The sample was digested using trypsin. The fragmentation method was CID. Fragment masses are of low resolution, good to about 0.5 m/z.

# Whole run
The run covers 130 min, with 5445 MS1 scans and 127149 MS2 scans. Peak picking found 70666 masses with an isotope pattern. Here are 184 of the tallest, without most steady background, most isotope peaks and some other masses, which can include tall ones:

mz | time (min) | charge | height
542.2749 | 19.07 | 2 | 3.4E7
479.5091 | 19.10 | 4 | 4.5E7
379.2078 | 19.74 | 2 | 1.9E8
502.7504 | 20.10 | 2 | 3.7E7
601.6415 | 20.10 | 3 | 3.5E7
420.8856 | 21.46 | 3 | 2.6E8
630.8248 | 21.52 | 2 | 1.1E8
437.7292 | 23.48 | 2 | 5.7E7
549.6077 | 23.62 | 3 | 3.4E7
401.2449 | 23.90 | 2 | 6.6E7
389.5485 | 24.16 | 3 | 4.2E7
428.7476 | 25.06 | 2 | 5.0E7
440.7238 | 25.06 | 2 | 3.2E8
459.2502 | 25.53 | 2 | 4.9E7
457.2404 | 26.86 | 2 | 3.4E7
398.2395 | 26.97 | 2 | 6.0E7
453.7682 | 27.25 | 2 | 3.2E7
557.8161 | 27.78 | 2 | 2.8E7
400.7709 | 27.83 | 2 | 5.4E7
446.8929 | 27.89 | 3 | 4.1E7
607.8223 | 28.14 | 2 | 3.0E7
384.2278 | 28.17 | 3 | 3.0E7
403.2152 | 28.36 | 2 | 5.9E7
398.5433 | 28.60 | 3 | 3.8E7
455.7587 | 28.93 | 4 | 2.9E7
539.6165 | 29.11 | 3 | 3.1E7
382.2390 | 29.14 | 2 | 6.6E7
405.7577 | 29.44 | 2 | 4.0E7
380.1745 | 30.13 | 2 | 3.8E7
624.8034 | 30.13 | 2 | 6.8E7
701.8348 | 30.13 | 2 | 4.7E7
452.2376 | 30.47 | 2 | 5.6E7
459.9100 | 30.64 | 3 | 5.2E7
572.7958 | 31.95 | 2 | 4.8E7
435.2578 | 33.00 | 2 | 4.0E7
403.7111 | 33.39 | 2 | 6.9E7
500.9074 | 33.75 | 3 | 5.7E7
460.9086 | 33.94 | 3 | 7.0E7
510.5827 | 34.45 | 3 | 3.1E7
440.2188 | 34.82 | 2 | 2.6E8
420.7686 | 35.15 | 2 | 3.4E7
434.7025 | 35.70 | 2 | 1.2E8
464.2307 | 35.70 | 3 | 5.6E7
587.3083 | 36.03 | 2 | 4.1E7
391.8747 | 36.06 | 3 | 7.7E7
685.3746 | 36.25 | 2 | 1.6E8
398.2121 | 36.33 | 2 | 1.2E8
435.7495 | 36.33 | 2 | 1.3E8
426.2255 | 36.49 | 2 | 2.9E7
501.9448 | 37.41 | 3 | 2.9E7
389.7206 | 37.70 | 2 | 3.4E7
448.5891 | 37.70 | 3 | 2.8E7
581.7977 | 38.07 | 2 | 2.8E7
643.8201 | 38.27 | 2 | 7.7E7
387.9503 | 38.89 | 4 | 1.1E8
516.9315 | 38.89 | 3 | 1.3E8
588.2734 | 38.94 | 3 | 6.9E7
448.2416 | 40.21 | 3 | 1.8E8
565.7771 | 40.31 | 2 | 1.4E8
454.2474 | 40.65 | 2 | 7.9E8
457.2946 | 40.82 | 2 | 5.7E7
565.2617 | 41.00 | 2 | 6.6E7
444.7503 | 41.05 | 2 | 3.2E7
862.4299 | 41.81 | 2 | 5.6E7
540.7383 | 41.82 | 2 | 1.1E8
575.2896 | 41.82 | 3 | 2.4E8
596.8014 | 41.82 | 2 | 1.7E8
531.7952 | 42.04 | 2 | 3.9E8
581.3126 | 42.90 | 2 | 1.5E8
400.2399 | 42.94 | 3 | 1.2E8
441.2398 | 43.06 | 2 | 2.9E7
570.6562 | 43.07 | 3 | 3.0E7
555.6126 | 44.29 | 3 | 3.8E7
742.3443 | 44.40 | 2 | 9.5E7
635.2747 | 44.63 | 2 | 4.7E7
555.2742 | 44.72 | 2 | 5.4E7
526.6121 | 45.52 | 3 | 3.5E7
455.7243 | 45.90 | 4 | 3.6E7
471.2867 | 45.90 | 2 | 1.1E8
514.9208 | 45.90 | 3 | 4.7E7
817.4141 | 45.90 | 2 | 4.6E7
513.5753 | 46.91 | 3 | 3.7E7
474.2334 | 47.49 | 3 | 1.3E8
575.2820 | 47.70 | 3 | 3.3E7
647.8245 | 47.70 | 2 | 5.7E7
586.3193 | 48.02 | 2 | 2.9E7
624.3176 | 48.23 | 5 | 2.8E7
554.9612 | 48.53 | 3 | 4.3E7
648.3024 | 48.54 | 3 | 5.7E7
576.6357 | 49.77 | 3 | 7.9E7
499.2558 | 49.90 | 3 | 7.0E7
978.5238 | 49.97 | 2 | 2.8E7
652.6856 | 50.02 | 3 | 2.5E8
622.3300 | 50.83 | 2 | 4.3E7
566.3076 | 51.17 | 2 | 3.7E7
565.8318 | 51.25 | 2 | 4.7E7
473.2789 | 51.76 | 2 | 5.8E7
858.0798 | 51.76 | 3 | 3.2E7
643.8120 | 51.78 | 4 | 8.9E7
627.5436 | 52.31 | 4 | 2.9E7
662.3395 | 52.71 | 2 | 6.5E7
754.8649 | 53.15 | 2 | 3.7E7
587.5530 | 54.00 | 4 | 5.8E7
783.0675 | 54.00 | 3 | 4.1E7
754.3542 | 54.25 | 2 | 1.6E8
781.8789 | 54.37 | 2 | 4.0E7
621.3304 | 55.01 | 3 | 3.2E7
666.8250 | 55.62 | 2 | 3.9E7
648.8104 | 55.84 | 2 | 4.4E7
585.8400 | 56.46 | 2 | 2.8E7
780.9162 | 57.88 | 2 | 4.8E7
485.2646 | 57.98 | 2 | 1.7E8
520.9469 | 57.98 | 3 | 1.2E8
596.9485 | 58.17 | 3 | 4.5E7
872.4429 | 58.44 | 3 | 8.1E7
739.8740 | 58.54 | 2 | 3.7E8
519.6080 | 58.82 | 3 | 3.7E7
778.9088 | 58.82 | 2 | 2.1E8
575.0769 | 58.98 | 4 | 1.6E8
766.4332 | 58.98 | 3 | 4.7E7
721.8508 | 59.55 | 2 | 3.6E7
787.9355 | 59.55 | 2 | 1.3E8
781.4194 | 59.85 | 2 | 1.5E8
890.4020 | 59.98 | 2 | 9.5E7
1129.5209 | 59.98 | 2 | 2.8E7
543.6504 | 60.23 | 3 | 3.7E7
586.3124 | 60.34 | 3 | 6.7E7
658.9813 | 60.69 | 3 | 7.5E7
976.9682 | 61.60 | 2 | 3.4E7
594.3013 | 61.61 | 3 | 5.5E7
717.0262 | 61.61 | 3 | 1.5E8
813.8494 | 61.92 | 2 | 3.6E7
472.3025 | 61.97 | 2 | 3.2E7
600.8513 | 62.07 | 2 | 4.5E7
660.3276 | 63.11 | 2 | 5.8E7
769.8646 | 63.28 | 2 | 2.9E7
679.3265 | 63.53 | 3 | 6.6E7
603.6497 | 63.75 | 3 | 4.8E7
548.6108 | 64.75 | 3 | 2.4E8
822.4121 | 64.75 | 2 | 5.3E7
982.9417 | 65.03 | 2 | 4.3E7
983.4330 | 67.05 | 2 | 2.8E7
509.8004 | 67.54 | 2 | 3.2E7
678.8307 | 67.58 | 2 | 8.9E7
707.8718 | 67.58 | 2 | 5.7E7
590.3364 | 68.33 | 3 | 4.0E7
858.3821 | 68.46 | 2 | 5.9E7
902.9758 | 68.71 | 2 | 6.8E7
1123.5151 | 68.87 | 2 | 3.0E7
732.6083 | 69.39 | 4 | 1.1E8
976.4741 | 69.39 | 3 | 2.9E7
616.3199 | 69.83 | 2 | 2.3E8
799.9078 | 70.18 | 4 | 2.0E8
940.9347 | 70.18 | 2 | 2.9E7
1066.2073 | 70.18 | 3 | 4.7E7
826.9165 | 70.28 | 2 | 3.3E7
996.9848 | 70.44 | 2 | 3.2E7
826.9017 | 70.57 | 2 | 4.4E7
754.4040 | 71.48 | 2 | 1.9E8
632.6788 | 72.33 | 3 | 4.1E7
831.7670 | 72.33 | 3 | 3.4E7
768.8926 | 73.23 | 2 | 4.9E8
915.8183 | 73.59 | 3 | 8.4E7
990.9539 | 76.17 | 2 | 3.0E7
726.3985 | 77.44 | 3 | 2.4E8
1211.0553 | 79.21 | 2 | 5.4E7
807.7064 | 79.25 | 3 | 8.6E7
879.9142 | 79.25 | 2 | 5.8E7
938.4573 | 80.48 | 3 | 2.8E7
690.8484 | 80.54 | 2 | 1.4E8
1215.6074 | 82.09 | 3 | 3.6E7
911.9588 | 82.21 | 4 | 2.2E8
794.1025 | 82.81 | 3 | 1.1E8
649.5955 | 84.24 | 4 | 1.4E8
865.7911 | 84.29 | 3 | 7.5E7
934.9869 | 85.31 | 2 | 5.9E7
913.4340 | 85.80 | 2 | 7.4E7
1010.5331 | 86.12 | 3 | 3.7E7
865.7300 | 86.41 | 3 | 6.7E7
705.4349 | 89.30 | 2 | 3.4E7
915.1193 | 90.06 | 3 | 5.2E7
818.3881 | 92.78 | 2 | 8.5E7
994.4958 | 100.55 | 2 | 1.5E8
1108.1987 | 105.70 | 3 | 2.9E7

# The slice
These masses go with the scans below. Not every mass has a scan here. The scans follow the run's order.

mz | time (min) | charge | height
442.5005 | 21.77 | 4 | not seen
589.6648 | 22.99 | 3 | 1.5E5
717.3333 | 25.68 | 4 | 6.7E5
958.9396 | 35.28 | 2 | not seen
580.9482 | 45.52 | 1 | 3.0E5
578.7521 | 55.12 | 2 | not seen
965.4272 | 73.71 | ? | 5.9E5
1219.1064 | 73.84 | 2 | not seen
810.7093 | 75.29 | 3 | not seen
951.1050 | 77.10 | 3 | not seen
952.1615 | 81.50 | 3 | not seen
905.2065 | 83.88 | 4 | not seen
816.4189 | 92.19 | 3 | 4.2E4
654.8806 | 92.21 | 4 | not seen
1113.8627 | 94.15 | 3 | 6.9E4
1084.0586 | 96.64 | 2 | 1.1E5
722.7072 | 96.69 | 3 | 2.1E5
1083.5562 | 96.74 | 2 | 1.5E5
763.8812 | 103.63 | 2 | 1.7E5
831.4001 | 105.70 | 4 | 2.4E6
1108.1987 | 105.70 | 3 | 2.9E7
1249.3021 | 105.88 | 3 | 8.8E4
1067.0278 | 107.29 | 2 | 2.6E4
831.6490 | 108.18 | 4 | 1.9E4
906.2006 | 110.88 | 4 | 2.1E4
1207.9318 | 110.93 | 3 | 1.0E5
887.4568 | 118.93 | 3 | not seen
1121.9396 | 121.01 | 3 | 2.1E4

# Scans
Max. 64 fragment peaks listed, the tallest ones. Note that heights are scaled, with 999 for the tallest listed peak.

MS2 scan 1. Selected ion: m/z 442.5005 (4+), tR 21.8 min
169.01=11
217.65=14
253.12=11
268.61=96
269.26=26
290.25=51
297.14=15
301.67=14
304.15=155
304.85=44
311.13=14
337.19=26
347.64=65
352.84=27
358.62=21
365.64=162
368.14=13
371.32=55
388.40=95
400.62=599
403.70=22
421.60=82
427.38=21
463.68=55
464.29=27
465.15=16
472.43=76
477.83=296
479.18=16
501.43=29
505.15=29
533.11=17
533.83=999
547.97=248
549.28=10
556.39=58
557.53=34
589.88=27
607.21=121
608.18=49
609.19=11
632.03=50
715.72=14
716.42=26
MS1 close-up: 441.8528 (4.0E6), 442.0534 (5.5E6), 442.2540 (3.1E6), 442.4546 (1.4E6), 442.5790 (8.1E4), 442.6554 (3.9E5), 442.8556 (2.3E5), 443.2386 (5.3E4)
Shortlist:
* PAPAPAPAPAPAKPKEEK 99%
Fragment assignments:
| m/z | ion |
|---|---|
| 547.97 | y10(2+) |
| 365.64 | y10(3+) |
| 632.03 | y12(2+) |
| 477.83 | y14(3+) |
| 533.83 | y16(3+) |
| 337.19 | b4 |
| 421.60 | b10(2+) or y12(3+) |

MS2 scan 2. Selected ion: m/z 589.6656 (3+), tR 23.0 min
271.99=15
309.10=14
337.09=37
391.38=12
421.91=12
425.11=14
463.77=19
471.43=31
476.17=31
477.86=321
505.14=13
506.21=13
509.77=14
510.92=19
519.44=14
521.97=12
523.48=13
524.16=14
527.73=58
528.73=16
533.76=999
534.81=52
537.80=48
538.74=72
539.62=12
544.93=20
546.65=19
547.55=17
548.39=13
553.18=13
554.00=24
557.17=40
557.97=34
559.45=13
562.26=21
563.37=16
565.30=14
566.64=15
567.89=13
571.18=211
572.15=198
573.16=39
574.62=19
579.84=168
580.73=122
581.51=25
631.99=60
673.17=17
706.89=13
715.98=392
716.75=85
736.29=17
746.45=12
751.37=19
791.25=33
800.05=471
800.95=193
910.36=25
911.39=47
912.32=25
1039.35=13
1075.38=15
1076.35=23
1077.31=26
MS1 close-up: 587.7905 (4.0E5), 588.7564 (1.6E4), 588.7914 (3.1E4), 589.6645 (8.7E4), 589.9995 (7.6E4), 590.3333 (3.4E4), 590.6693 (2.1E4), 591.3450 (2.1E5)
The same neutral mass as scan 1, in a different charge state. Shared peaks include that scan's b4, y12(2+), y14(3+) and y16(3+).
Shortlist:
* PAPAPAPAPAPAKPKEEK 85%
Fragment assignments:
| m/z | ion |
|---|---|
| 631.99 | y12(2+) |
| 715.98 | y14(2+) |
| 477.86 | y14(3+) |
| 800.05 | y16(2+) |
| 533.76 | y16(3+) |
| 337.09 | b4 |

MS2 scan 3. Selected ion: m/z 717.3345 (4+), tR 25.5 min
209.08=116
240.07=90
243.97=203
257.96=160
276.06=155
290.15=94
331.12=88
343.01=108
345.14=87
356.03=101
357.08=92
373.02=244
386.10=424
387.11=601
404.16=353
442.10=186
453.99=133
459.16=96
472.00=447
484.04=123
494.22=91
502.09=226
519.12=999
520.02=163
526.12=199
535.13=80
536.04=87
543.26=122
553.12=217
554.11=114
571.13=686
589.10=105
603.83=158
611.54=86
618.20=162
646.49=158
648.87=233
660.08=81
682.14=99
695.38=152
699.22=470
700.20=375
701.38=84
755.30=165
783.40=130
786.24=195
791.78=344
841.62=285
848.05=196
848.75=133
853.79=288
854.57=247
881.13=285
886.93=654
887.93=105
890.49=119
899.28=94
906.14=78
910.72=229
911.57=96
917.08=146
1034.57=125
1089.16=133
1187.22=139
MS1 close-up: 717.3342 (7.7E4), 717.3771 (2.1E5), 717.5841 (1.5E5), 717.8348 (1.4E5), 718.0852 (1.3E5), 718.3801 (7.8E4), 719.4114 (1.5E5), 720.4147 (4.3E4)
Shortlist:
* HAVGEPVSEQHWSSEHSAQHATEPTK 99%
Fragment assignments:
| m/z | ion |
|---|---|
| 345.14 | y3 |
| 646.49 | y6 |
| 783.40 | y7 |
| 535.13 | y10(2+) |
| 603.83 | y11(2+) |
| 755.30 | y14(2+) |
| 848.75 | y15(2+) |
| 917.08 | y16(2+) |
| 1089.16 | y19(2+) |
| 1187.22 | y21(2+) |
| 791.78 | y21(3+) |
| 886.93 | y24(3+) |
| 910.72 | y25(3+) |
| 209.08 | b2 |
| 494.22 | b5 |
| 906.14 | b9 |
| 453.99 | b9(2+) |
| 1034.57 | b10 |
| 899.28 | b16(2+) |
| 841.62 | b23(3+) |
| 290.15 | b3-H2O |
| 890.49 | b16-H2O(2+) |

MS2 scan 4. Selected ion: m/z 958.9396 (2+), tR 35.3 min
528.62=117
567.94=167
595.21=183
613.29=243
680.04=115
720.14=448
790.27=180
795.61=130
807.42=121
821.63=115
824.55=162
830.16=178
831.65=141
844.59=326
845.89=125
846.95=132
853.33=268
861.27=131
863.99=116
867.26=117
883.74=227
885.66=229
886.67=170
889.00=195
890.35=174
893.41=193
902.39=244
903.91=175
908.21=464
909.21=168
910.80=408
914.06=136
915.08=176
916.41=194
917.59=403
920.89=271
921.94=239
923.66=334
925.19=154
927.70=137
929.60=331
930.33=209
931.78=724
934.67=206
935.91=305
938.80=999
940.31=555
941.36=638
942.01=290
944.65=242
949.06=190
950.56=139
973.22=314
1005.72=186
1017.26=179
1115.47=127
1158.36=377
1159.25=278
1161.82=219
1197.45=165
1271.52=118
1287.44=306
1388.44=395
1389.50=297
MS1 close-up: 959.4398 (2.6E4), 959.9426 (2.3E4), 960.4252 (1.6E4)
Shortlist:
* QETGITEGQGPVGEEEEK 90%
Fragment assignments:
| m/z | ion |
|---|---|
| 720.14 | y6 |
| 916.41 | y8 |
| 973.22 | y9 |
| 1158.36 | y11 |
| 1287.44 | y12 |
| 1388.44 | y13 |
| 1197.45 | b12 |
| 1159.25 | y11+i |
| 1389.50 | y13+i |

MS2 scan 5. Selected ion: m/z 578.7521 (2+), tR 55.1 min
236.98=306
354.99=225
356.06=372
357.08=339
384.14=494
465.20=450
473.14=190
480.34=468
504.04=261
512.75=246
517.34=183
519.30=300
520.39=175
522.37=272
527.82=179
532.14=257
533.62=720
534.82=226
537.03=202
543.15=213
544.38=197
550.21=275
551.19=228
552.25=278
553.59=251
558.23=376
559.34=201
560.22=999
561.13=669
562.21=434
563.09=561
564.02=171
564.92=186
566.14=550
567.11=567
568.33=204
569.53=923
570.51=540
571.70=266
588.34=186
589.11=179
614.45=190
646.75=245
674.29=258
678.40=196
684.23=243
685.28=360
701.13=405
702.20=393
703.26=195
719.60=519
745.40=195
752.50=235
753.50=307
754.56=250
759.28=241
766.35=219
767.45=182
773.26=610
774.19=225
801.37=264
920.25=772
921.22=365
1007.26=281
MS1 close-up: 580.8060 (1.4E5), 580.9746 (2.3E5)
Shortlist:
* AGAEGSSNVFSM 99%
Fragment assignments:
| m/z | ion |
|---|---|
| 236.98 | y2 |
| 384.14 | y3 |
| 684.23 | y6 |
| 473.14 | b6 |
| 560.22 | b7 |
| 674.29 | b8 |
| 773.26 | b9 |
| 920.25 | b10 |
| 1007.26 | b11 |
| 532.14 | a7 |
| 569.53 | precursor-H2O(2+) |
| 774.19 | b9+i |
| 921.22 | b10+i |

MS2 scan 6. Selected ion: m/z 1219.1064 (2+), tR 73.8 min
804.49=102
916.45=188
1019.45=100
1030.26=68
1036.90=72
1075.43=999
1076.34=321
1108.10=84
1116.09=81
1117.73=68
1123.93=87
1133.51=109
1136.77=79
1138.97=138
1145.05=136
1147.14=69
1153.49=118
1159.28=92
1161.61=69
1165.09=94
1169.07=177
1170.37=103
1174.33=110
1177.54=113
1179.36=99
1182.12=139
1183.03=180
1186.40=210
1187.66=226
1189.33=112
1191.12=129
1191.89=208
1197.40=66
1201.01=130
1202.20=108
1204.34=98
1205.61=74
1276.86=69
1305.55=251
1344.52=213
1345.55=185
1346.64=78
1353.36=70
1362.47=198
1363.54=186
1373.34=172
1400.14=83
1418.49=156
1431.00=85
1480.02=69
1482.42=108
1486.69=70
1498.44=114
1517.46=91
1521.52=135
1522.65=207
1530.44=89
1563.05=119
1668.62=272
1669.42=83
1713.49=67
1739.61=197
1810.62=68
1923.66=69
Shortlist:
* VASGQALAAFCLTEPSSGSDVASIR 90%
Fragment assignments:
| m/z | ion |
|---|---|
| 804.49 | y8 |
| 1075.43 | y11 |
| 1204.34 | y12 |
| 1305.55 | y13 |
| 1418.49 | y14 |
| 1521.52 | y15 |
| 1668.62 | y16 |
| 1739.61 | y17 |
| 1810.62 | y18 |
| 1923.66 | y19 |
| 916.45 | b10 |
| 1019.45 | b11 |
| 1362.47 | b14 |
| 1186.40 | y12-H2O |
| 1344.52 | b14-H2O |
| 1205.61 | a13 |
| 1076.34 | y11+i |
| 1345.55 | b14-H2O+i |
| 1363.54 | b14+i |

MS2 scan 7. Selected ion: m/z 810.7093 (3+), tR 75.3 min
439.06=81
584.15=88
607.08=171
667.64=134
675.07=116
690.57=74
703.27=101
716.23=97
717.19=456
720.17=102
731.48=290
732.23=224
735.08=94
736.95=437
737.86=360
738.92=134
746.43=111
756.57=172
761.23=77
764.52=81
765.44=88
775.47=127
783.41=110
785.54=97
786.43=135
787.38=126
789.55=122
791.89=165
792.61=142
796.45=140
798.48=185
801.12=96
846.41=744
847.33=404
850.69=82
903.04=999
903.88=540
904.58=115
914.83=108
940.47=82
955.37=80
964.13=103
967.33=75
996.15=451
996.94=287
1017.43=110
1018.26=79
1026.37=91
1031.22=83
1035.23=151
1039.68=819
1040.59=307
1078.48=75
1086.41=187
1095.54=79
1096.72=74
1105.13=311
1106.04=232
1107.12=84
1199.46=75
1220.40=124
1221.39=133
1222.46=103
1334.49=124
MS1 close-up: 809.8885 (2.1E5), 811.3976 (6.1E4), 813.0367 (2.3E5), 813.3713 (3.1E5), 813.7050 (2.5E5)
Shortlist:
* GYMSWITQGEVMDVDDLREGK with an M+1 precursor 90%
Fragment assignments:
| m/z | ion |
|---|---|
| 717.19 | y6 |
| 703.27 | y12(2+) |
| 732.23 | y13(2+) |
| 846.41 | y15(2+) |
| 903.04 | y16(2+) |
| 996.15 | y17(2+) |
| 1039.68 | y18(2+) |
| 1105.13 | y19(2+) |
| 439.06 | b4 |
| 967.33 | b8 |
| 914.83 | b16(2+) |

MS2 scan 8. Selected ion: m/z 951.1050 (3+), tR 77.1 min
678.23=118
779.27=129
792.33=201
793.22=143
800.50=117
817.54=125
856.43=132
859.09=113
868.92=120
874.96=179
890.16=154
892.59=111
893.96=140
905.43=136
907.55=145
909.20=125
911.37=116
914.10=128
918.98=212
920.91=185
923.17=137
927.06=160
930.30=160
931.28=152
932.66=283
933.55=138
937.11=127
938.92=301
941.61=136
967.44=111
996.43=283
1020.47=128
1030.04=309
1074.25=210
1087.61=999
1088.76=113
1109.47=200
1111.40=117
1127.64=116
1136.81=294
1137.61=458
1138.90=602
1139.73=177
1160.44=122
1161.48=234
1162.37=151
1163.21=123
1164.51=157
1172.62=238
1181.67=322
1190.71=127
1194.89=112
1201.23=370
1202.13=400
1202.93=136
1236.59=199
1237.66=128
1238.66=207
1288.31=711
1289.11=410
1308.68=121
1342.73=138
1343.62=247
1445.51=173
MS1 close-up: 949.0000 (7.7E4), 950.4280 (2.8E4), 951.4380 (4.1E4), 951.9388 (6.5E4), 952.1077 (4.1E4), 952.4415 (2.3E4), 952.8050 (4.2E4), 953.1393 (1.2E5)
Shortlist:
* YLCAGAVDFYNNLENFNVDKEAGER 90%
Fragment assignments:
| m/z | ion |
|---|---|
| 1164.51 | y10 |
| 874.96 | y15(2+) |
| 1030.04 | y17(2+) |
| 1087.61 | y18(2+) |
| 1172.62 | y20(2+) |
| 1201.23 | y21(2+) |
| 1236.59 | y22(2+) |
| 1288.31 | y23(2+) |
| 678.23 | b7 |

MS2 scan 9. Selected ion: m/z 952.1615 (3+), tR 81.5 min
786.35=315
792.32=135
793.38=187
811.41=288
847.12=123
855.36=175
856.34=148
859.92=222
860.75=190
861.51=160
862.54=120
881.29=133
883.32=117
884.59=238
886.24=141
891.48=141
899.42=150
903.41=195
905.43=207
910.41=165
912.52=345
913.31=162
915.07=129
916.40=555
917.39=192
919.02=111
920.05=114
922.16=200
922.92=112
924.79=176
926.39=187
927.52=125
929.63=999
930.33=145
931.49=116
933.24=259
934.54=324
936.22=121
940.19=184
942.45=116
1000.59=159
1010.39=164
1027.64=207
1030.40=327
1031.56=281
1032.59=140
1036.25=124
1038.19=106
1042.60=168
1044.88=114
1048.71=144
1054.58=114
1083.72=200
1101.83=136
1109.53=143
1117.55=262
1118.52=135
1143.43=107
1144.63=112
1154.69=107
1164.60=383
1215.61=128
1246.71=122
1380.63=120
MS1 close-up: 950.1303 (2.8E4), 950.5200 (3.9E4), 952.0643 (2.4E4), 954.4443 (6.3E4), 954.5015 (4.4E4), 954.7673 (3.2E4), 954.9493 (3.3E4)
Shortlist: unknown

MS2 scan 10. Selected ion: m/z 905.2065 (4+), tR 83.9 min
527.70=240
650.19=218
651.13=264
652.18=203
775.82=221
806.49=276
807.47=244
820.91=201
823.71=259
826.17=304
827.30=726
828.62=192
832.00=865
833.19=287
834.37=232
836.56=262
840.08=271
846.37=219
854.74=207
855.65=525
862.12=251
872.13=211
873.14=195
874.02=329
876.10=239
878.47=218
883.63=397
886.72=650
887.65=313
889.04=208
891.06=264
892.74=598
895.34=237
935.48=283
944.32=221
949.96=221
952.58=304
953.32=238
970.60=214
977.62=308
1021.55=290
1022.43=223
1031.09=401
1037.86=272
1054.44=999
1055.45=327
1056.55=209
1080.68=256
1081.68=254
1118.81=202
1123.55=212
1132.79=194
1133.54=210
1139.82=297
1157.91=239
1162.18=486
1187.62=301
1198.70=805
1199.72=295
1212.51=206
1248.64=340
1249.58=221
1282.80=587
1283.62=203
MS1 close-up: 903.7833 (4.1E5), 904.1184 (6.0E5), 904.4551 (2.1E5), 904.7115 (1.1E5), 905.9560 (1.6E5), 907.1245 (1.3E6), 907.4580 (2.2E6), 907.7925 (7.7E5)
Shortlist:
* ISNLKENTLYQFQVSAMNIAGLGAPSTVSEC[+57.0215]FK 90%
Fragment assignments:
| m/z | ion |
|---|---|
| 1054.44 | y9 |
| 826.17 | y16(2+) |
| 970.60 | y19(2+) |
| 1157.91 | y22(2+) |
| 840.08 | b14(2+) |
| 883.63 | b15(2+) |
| 1133.54 | b20(2+) |
| 1162.18 | b21(2+) |
| 1282.80 | b24(2+) |
| 1055.45 | y9+i |

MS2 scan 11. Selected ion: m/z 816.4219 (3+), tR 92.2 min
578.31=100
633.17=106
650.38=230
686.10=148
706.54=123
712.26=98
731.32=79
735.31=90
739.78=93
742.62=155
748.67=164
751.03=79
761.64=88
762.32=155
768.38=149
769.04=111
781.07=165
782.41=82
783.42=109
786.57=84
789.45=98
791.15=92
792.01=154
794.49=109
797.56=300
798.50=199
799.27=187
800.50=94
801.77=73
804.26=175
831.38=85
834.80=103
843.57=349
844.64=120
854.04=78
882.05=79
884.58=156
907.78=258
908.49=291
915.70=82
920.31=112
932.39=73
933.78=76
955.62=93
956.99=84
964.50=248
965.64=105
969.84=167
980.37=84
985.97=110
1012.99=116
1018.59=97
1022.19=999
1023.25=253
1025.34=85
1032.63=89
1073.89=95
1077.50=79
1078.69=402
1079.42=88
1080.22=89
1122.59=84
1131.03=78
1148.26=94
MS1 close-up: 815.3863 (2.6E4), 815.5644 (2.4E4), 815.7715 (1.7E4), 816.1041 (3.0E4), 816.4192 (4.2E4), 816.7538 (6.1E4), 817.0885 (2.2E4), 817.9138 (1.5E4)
Shortlist:
* GSFIDLECIVAGSHPISIQWFK 99%
Fragment assignments:
| m/z | ion |
|---|---|
| 1018.59 | y8 |
| 650.38 | y11(2+) |
| 686.10 | y12(2+) |
| 735.31 | y13(2+) |
| 792.01 | y14(2+) |
| 843.57 | y15(2+) |
| 964.50 | y17(2+) |
| 1022.19 | y18(2+) |
| 1078.69 | y19(2+) |
| 797.56 | y21(3+) |
| 762.32 | b7 |

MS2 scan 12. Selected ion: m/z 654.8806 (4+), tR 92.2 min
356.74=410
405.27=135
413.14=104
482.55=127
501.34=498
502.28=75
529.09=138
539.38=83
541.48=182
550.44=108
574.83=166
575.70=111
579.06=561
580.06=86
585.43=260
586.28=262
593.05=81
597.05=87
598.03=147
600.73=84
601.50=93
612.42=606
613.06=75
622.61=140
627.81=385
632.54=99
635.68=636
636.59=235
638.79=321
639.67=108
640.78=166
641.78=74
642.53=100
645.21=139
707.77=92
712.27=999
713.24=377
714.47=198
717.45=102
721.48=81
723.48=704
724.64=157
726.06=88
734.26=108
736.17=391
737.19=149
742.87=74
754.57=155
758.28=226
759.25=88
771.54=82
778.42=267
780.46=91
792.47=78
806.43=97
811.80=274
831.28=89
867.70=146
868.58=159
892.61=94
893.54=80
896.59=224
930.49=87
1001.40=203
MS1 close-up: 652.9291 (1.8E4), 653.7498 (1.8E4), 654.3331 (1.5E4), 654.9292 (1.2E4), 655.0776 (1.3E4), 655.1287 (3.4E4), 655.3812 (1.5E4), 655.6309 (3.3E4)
Shortlist:
* AVPPEEIPPAVAPSIPLLLPLPEEK 90%
Fragment assignments:
| m/z | ion |
|---|---|
| 405.27 | y3 |
| 712.27 | y6 |
| 356.74 | y6(2+) |
| 723.48 | y13(2+) |
| 892.61 | y17(2+) |
| 736.17 | b7 |
| 930.49 | b9 |
| 501.34 | b10(2+) |
| 586.28 | b12(2+) |
| 896.59 | b18(2+) |
| 1001.40 | b10 or b20(2+) |
| 713.24 | y6+i |
| 737.19 | b7+i |

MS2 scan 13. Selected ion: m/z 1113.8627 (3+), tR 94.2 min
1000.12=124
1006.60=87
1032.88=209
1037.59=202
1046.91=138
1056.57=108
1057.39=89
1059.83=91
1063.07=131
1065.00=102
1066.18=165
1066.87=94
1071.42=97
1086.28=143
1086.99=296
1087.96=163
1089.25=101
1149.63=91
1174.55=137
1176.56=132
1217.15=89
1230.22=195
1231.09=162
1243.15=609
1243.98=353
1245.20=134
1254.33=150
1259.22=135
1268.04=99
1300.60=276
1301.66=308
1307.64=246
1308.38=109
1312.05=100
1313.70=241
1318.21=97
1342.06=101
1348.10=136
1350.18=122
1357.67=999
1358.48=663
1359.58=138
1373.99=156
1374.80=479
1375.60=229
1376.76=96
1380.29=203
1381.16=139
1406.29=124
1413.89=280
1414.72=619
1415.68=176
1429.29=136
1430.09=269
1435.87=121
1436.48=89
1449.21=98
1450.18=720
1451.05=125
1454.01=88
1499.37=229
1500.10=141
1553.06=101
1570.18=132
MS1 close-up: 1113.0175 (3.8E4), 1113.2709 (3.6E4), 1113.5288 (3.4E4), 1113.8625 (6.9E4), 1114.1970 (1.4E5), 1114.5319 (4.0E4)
Shortlist:
* VEIVAINDPFIDLNYM[+15.9949]VYMFQYDSTHGK with an M+1 precursor 70%
Fragment assignments:
| m/z | ion |
|---|---|
| 1243.15 | y20(2+) |
| 1300.60 | y21(2+) |
| 1357.67 | y22(2+) |
| 1499.37 | y25(2+) |
| 1348.10 | b22(2+) |
| 1449.21 | b24(2+) |

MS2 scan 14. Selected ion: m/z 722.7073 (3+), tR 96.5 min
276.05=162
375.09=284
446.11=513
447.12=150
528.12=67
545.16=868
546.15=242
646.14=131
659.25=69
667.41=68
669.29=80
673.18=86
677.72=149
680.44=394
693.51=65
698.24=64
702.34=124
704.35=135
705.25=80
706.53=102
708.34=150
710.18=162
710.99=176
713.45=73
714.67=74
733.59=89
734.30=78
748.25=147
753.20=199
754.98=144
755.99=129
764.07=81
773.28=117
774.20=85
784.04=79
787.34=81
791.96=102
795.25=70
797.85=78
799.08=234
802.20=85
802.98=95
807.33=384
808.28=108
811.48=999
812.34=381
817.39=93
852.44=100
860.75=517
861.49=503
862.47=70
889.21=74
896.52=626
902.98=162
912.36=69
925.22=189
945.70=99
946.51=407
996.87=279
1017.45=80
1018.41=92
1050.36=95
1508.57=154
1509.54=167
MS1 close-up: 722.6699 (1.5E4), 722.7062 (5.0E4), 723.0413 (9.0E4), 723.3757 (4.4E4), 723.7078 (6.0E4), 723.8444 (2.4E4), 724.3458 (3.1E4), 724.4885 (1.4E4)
Shortlist:
* GFIQVYVDQVDEDIVAVTR 99%
Fragment assignments:
| m/z | ion |
|---|---|
| 276.05 | y2 |
| 375.09 | y3 |
| 773.28 | y7 |
| 1017.45 | y9 |
| 680.44 | y12(2+) |
| 925.22 | y16(2+) |
| 708.34 | b6 |
| 807.33 | b7 |
| 1050.36 | b9 |
| 1508.57 | b13 |
| 754.98 | b13(2+) |
| 896.52 | b16(2+) |
| 996.87 | b18(2+) |
| 446.11 | y4 or b4 |
| 545.16 | b5 or y5 |
| 802.20 | b14-H2O(2+) or y14-H2O(2+) |
| 811.48 | y14(2+) or b14(2+) |
| 860.75 | y15(2+) or b15(2+) |
| 808.28 | b7+i |
| 1509.54 | b13+i |

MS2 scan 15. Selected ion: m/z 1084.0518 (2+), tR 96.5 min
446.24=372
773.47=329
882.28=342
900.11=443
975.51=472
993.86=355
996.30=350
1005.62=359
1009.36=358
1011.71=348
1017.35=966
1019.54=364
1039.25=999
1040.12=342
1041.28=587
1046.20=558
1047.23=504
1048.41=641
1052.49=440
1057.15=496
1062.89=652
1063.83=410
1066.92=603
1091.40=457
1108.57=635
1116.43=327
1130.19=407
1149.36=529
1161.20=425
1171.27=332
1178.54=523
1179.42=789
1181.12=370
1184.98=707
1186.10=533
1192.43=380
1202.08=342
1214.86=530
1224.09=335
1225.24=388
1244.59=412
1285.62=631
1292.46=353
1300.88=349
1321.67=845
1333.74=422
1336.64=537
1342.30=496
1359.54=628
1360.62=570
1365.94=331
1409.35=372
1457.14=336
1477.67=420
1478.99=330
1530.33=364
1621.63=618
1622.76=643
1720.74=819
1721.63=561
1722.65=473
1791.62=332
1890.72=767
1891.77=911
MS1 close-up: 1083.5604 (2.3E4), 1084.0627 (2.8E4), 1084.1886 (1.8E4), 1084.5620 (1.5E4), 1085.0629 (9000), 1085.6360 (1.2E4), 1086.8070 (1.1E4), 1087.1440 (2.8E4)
Shortlist:
* GFIQ[+0.9840]VYVDQVDEDIVAVTR 40%
* GFIQVYVDQVDEDIVAVTR with an M+1 precursor 20%
Fragment assignments for the first candidate:
| m/z | ion |
|---|---|
| 446.24 | y4 |
| 1017.35 | y9 |
| 1116.43 | y10 |
| 1244.59 | y11 |
| 1359.54 | y12 |
| 1621.63 | y14 |
| 1720.74 | y15 |
| 1360.62 | y12+i |
| 1622.76 | y14+i |

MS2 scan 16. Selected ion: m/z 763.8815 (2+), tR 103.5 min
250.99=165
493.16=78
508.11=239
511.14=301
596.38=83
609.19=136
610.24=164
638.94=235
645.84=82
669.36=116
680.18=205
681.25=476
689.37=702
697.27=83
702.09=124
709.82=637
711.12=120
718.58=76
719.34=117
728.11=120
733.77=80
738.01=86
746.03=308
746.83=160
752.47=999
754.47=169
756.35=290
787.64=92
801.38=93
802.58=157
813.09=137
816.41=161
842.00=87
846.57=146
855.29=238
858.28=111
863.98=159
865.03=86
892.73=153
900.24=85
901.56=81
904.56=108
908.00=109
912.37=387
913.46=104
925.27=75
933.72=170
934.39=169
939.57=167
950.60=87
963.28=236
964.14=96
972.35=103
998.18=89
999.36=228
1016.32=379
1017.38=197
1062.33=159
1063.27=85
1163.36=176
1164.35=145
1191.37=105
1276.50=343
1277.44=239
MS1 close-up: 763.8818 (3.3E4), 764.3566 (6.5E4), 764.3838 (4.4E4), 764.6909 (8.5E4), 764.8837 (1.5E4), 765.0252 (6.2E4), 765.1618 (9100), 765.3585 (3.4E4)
Shortlist:
* EASGPINFTVFLTM 99%
Fragment assignments:
| m/z | ion |
|---|---|
| 250.99 | y2 |
| 511.14 | y4 |
| 610.24 | y5 |
| 711.12 | y6 |
| 858.28 | y7 |
| 972.35 | y8 |
| 816.41 | b8 |
| 1016.32 | b10 |
| 1163.36 | b11 |
| 1276.50 | b12 |
| 493.16 | y4-H2O |
| 900.24 | b9-NH3 |
| 999.36 | b10-NH3 |
| 1017.38 | b10+i |
| 1164.35 | b11+i |
| 1277.44 | b12+i |

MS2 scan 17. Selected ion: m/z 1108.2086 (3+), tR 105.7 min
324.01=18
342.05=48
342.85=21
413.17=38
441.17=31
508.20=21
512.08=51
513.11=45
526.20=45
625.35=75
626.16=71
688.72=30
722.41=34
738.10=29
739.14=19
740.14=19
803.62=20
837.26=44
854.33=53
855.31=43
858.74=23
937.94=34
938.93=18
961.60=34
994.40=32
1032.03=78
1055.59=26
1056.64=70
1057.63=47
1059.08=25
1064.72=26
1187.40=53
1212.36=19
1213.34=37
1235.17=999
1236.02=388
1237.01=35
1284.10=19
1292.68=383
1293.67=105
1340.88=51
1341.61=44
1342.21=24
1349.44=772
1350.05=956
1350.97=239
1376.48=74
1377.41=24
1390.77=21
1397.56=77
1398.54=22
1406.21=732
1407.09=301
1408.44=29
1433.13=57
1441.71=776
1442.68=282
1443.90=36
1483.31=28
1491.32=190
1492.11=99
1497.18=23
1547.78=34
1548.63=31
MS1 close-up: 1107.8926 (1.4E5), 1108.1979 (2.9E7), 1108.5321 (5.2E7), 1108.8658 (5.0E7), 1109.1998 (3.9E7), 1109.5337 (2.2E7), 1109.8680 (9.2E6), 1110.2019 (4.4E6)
Shortlist:
* VEIVAINDPFIDLNYMVYMFQYDSTHGK 90%
Fragment assignments:
| m/z | ion |
|---|---|
| 1213.34 | y10 |
| 1376.48 | y11 |
| 688.72 | y11(2+) |
| 1235.17 | y20(2+) |
| 1292.68 | y21(2+) |
| 1350.05 | y22(2+) |
| 1406.21 | y23(2+) |
| 1441.71 | y24(2+) |
| 1491.32 | y25(2+) |
| 1547.78 | y26(2+) |
| 342.05 | b3 |
| 441.17 | b4 |
| 625.35 | b6 |
| 854.33 | b8 |
| 858.74 | b15(2+) |
| 1055.59 | b18(2+) |
| 837.26 | b8-NH3 |
| 413.17 | a4 |
| 1377.41 | y11+i |

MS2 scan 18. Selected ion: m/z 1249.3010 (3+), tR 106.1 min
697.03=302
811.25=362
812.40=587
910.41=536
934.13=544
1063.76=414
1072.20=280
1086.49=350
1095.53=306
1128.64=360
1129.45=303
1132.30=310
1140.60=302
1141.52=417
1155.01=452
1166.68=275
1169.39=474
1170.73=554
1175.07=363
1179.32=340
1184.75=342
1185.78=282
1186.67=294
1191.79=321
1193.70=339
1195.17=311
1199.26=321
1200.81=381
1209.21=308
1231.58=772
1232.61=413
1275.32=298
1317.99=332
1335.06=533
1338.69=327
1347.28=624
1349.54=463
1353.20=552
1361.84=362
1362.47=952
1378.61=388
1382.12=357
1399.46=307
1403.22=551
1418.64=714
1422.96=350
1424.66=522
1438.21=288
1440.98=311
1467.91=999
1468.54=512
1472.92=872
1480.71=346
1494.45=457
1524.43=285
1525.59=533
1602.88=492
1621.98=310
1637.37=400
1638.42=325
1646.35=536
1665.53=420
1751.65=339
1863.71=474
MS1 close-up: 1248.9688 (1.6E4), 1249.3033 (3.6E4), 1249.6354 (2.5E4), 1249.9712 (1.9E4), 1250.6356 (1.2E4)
Shortlist:
* VELLPALTDNYMYLIIDEDTQEAAIVDPVQPQ[+0.9840]K 15%
* VELLPALTDNYMYLIIDEDTQEAAIVDPVQ[+0.9840]PQK 15%
* VELLPALTDN[+0.9840]YMYLIIDEDTQEAAIVDPVQPQK 10%
The site of the modification is ambiguous.
Fragment assignments for the first candidate:
| m/z | ion |
|---|---|
| 812.40 | y7 |
| 1095.53 | y10 |
| 1166.68 | y11 |
| 1193.70 | y21(2+) |
| 1646.35 | y29(2+) |
| 1361.84 | b24(2+) |
| 1418.64 | b25(2+) |
| 1467.91 | b26(2+) |
| 1525.59 | b27(2+) |

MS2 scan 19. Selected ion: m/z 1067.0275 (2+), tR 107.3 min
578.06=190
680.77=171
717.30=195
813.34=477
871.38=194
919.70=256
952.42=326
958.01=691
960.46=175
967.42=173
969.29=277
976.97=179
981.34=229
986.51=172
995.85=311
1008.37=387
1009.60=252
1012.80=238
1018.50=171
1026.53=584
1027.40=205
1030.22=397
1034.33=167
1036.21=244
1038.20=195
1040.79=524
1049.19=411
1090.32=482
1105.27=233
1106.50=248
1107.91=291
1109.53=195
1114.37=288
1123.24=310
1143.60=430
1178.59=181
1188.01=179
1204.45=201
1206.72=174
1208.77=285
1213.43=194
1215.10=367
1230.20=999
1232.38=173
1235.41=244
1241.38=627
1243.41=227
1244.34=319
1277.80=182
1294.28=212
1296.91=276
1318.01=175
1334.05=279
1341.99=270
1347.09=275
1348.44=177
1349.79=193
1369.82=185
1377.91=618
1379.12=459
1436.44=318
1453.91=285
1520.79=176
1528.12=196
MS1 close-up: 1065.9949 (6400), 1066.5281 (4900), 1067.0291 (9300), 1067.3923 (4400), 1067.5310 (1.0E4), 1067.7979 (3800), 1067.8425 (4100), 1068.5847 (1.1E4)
Shortlist:
* IEAFVSEIESFFNTIEEK with an M+1 precursor 35%
Fragment assignments:
| m/z | ion |
|---|---|
| 1114.37 | y9 |
| 1243.41 | y10 |
| 1018.50 | b9 |
| 871.38 | b8-H2O |

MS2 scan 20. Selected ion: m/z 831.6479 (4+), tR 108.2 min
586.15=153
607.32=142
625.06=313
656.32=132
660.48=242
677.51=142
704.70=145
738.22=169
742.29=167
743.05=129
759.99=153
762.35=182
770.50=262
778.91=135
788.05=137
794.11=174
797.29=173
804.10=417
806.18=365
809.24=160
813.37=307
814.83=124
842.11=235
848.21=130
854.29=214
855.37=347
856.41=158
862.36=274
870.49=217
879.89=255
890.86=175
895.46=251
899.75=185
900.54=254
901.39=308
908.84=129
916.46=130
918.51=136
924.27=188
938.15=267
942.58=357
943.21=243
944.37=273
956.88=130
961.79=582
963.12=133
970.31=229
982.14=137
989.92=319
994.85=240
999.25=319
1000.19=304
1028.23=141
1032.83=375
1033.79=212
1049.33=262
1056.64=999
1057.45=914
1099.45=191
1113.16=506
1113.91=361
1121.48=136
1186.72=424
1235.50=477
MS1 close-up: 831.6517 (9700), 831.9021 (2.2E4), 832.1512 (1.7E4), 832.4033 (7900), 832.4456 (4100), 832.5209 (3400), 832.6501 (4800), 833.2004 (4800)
Shortlist:
* VEIVAIN[+0.9840]DPFIDLNYMVYMFQYDSTHGK 55%
* VEIVAINDPFIDLNYMVYMFQYDSTHGK with an M+1 precursor 20%
* VEIVAINDPFIDLN[+0.9840]YMVYMFQYDSTHGK 10%
Fragment assignments for the first candidate:
| m/z | ion |
|---|---|
| 804.10 | y13(2+) |
| 942.58 | y15(2+) |
| 999.25 | y16(2+) |
| 1056.64 | y17(2+) |
| 1113.16 | y18(2+) |
| 1186.72 | y19(2+) |
| 1235.50 | y20(2+) |
| 1032.83 | y26(3+) |
| 855.37 | b8 |
| 1099.45 | b10 |
| 1121.48 | b19(2+) |
| 856.41 | b8+i |

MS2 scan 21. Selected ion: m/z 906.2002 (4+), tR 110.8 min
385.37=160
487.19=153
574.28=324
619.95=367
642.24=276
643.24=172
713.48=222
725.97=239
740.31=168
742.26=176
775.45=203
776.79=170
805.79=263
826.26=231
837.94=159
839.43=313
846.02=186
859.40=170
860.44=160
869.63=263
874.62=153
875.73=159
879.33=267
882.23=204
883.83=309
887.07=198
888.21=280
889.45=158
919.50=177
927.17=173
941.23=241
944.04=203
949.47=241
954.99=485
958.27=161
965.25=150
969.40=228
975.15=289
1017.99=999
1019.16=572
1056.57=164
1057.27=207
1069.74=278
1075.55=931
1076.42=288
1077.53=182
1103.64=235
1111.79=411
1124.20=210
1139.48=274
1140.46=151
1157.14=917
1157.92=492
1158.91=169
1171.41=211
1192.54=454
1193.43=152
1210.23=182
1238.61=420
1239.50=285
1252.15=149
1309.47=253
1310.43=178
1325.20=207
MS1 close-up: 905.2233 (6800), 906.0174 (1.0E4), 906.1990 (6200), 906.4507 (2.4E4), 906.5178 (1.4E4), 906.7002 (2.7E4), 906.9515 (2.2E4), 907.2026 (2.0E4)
Shortlist:
* DLILLVNDTAAVAYDPMENEC[+57.0215]YLTALAEQIPR 90%
Fragment assignments:
| m/z | ion |
|---|---|
| 642.24 | y5 |
| 713.48 | y6 |
| 826.26 | y7 |
| 1111.79 | y10 |
| 839.43 | y14(2+) |
| 1017.99 | y17(2+) |
| 1075.55 | y18(2+) |
| 1157.14 | y19(2+) |
| 1192.54 | y20(2+) |
| 1139.48 | b11 |
| 1238.61 | b12 |
| 619.95 | b12(2+) |
| 1309.47 | b13 |
| 879.33 | b8-NH3 or y8-H2O |
| 969.40 | y16(2+) or a9 |
| 1140.46 | b11+i |
| 1239.50 | b12+i |
| 1310.43 | b13+i |

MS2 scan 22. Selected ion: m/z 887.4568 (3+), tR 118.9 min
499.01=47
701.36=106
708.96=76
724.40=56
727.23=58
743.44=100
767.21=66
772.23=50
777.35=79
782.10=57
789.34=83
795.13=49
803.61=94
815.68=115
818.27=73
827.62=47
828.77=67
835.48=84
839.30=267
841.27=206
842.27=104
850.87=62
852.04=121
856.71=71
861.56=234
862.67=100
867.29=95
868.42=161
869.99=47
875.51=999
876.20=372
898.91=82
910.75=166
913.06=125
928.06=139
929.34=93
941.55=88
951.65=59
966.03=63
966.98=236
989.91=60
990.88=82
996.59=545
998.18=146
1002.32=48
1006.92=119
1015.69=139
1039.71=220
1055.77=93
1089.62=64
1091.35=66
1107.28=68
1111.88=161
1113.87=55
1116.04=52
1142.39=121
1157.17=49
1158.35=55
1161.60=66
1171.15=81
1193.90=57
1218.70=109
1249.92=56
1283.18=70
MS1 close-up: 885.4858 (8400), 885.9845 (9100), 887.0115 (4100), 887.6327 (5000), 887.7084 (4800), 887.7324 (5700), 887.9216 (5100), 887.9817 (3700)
Shortlist:
* MAATAGGGPGAAAGAVGAGGAAAASGLAVYRR with an M+2 precursor 60%
Fragment assignments:
| m/z | ion |
|---|---|
| 777.35 | y6 |
| 724.40 | y16(2+) |
| 1107.28 | y27(2+) |
| 913.06 | b25(2+) |
| 941.55 | b26(2+) |
| 998.18 | b27(2+) |
| 789.34 | b22-H2O(2+) |

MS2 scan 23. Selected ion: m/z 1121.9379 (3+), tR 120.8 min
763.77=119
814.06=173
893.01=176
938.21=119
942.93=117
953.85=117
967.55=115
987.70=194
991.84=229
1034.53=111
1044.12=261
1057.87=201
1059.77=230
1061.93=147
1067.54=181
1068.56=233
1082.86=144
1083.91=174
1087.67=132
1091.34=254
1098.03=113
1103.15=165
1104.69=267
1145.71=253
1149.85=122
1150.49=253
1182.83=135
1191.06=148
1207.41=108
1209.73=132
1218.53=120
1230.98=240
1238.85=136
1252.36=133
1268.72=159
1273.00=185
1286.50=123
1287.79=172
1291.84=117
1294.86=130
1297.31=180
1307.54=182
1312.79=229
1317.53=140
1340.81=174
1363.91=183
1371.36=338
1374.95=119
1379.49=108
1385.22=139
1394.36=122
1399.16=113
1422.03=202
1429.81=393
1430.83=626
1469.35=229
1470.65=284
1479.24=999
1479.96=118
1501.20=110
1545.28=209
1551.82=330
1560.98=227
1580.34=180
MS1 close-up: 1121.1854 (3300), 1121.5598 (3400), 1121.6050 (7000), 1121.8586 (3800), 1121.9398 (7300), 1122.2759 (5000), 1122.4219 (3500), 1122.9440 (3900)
Shortlist:
* RIC[+57.0215]LAEAFLTADTILN[+0.9840]TLQNISEGLVVYPK 20%
* RIC[+57.0215]LAEAFLTADTILNTLQNISEGLVVYPK with an M+1 precursor 15%
* RIC[+57.0215]LAEAFLTADTILNTLQ[+0.9840]NISEGLVVYPK 15%
Fragment assignments for the first candidate:
| m/z | ion |
|---|---|
| 1104.69 | y10 |
| 1059.77 | y19(2+) |
| 1145.71 | y21(2+) |
| 1230.98 | b22(2+) |
| 1429.81 | b26(2+) |
| 1479.24 | b27(2+) |
| 1087.67 | y10-NH3 |
| 1371.36 | b25-H2O(2+) |
| 1551.82 | b28-H2O(2+) |
| 1560.98 | y14 or b28(2+) |

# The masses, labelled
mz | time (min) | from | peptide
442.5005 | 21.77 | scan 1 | PAPAPAPAPAPAKPKEEK
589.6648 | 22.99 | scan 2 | PAPAPAPAPAPAKPKEEK
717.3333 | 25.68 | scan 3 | HAVGEPVSEQHWSSEHSAQHATEPTK
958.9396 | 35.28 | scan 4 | QETGITEGQGPVGEEEEK
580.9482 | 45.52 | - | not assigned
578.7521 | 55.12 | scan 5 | AGAEGSSNVFSM
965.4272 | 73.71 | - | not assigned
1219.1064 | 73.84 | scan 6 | VASGQALAAFCLTEPSSGSDVASIR
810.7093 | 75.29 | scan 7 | GYMSWITQGEVMDVDDLREGK with an M+1 precursor
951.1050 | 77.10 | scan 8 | YLCAGAVDFYNNLENFNVDKEAGER
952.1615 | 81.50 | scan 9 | not assigned
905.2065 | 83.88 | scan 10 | ISNLKENTLYQFQVSAMNIAGLGAPSTVSEC[+57.0215]FK
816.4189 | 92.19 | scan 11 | GSFIDLECIVAGSHPISIQWFK
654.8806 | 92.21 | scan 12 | AVPPEEIPPAVAPSIPLLLPLPEEK
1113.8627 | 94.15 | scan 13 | VEIVAINDPFIDLNYM[+15.9949]VYMFQYDSTHGK with an M+1 precursor (uncertain)
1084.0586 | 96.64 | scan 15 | GFIQ[+0.9840]VYVDQVDEDIVAVTR (only a guess)
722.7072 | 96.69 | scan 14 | GFIQVYVDQVDEDIVAVTR
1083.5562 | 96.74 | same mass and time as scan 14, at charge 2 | GFIQVYVDQVDEDIVAVTR
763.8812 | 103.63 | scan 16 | EASGPINFTVFLTM
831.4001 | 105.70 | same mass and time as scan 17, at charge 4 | VEIVAINDPFIDLNYMVYMFQYDSTHGK
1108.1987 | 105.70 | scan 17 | VEIVAINDPFIDLNYMVYMFQYDSTHGK
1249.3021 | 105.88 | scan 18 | VELLPALTDNYMYLIIDEDTQEAAIVDPVQPQ[+0.9840]K (only a guess)
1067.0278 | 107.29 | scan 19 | IEAFVSEIESFFNTIEEK with an M+1 precursor (only a guess)
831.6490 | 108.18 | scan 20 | VEIVAIN[+0.9840]DPFIDLNYMVYMFQYDSTHGK (uncertain)
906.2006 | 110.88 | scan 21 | DLILLVNDTAAVAYDPMENEC[+57.0215]YLTALAEQIPR
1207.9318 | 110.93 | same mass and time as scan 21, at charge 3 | DLILLVNDTAAVAYDPMENEC[+57.0215]YLTALAEQIPR
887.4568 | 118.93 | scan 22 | MAATAGGGPGAAAGAVGAGGAAAASGLAVYRR with an M+2 precursor (uncertain)
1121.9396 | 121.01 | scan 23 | RIC[+57.0215]LAEAFLTADTILN[+0.9840]TLQNISEGLVVYPK (only a guess)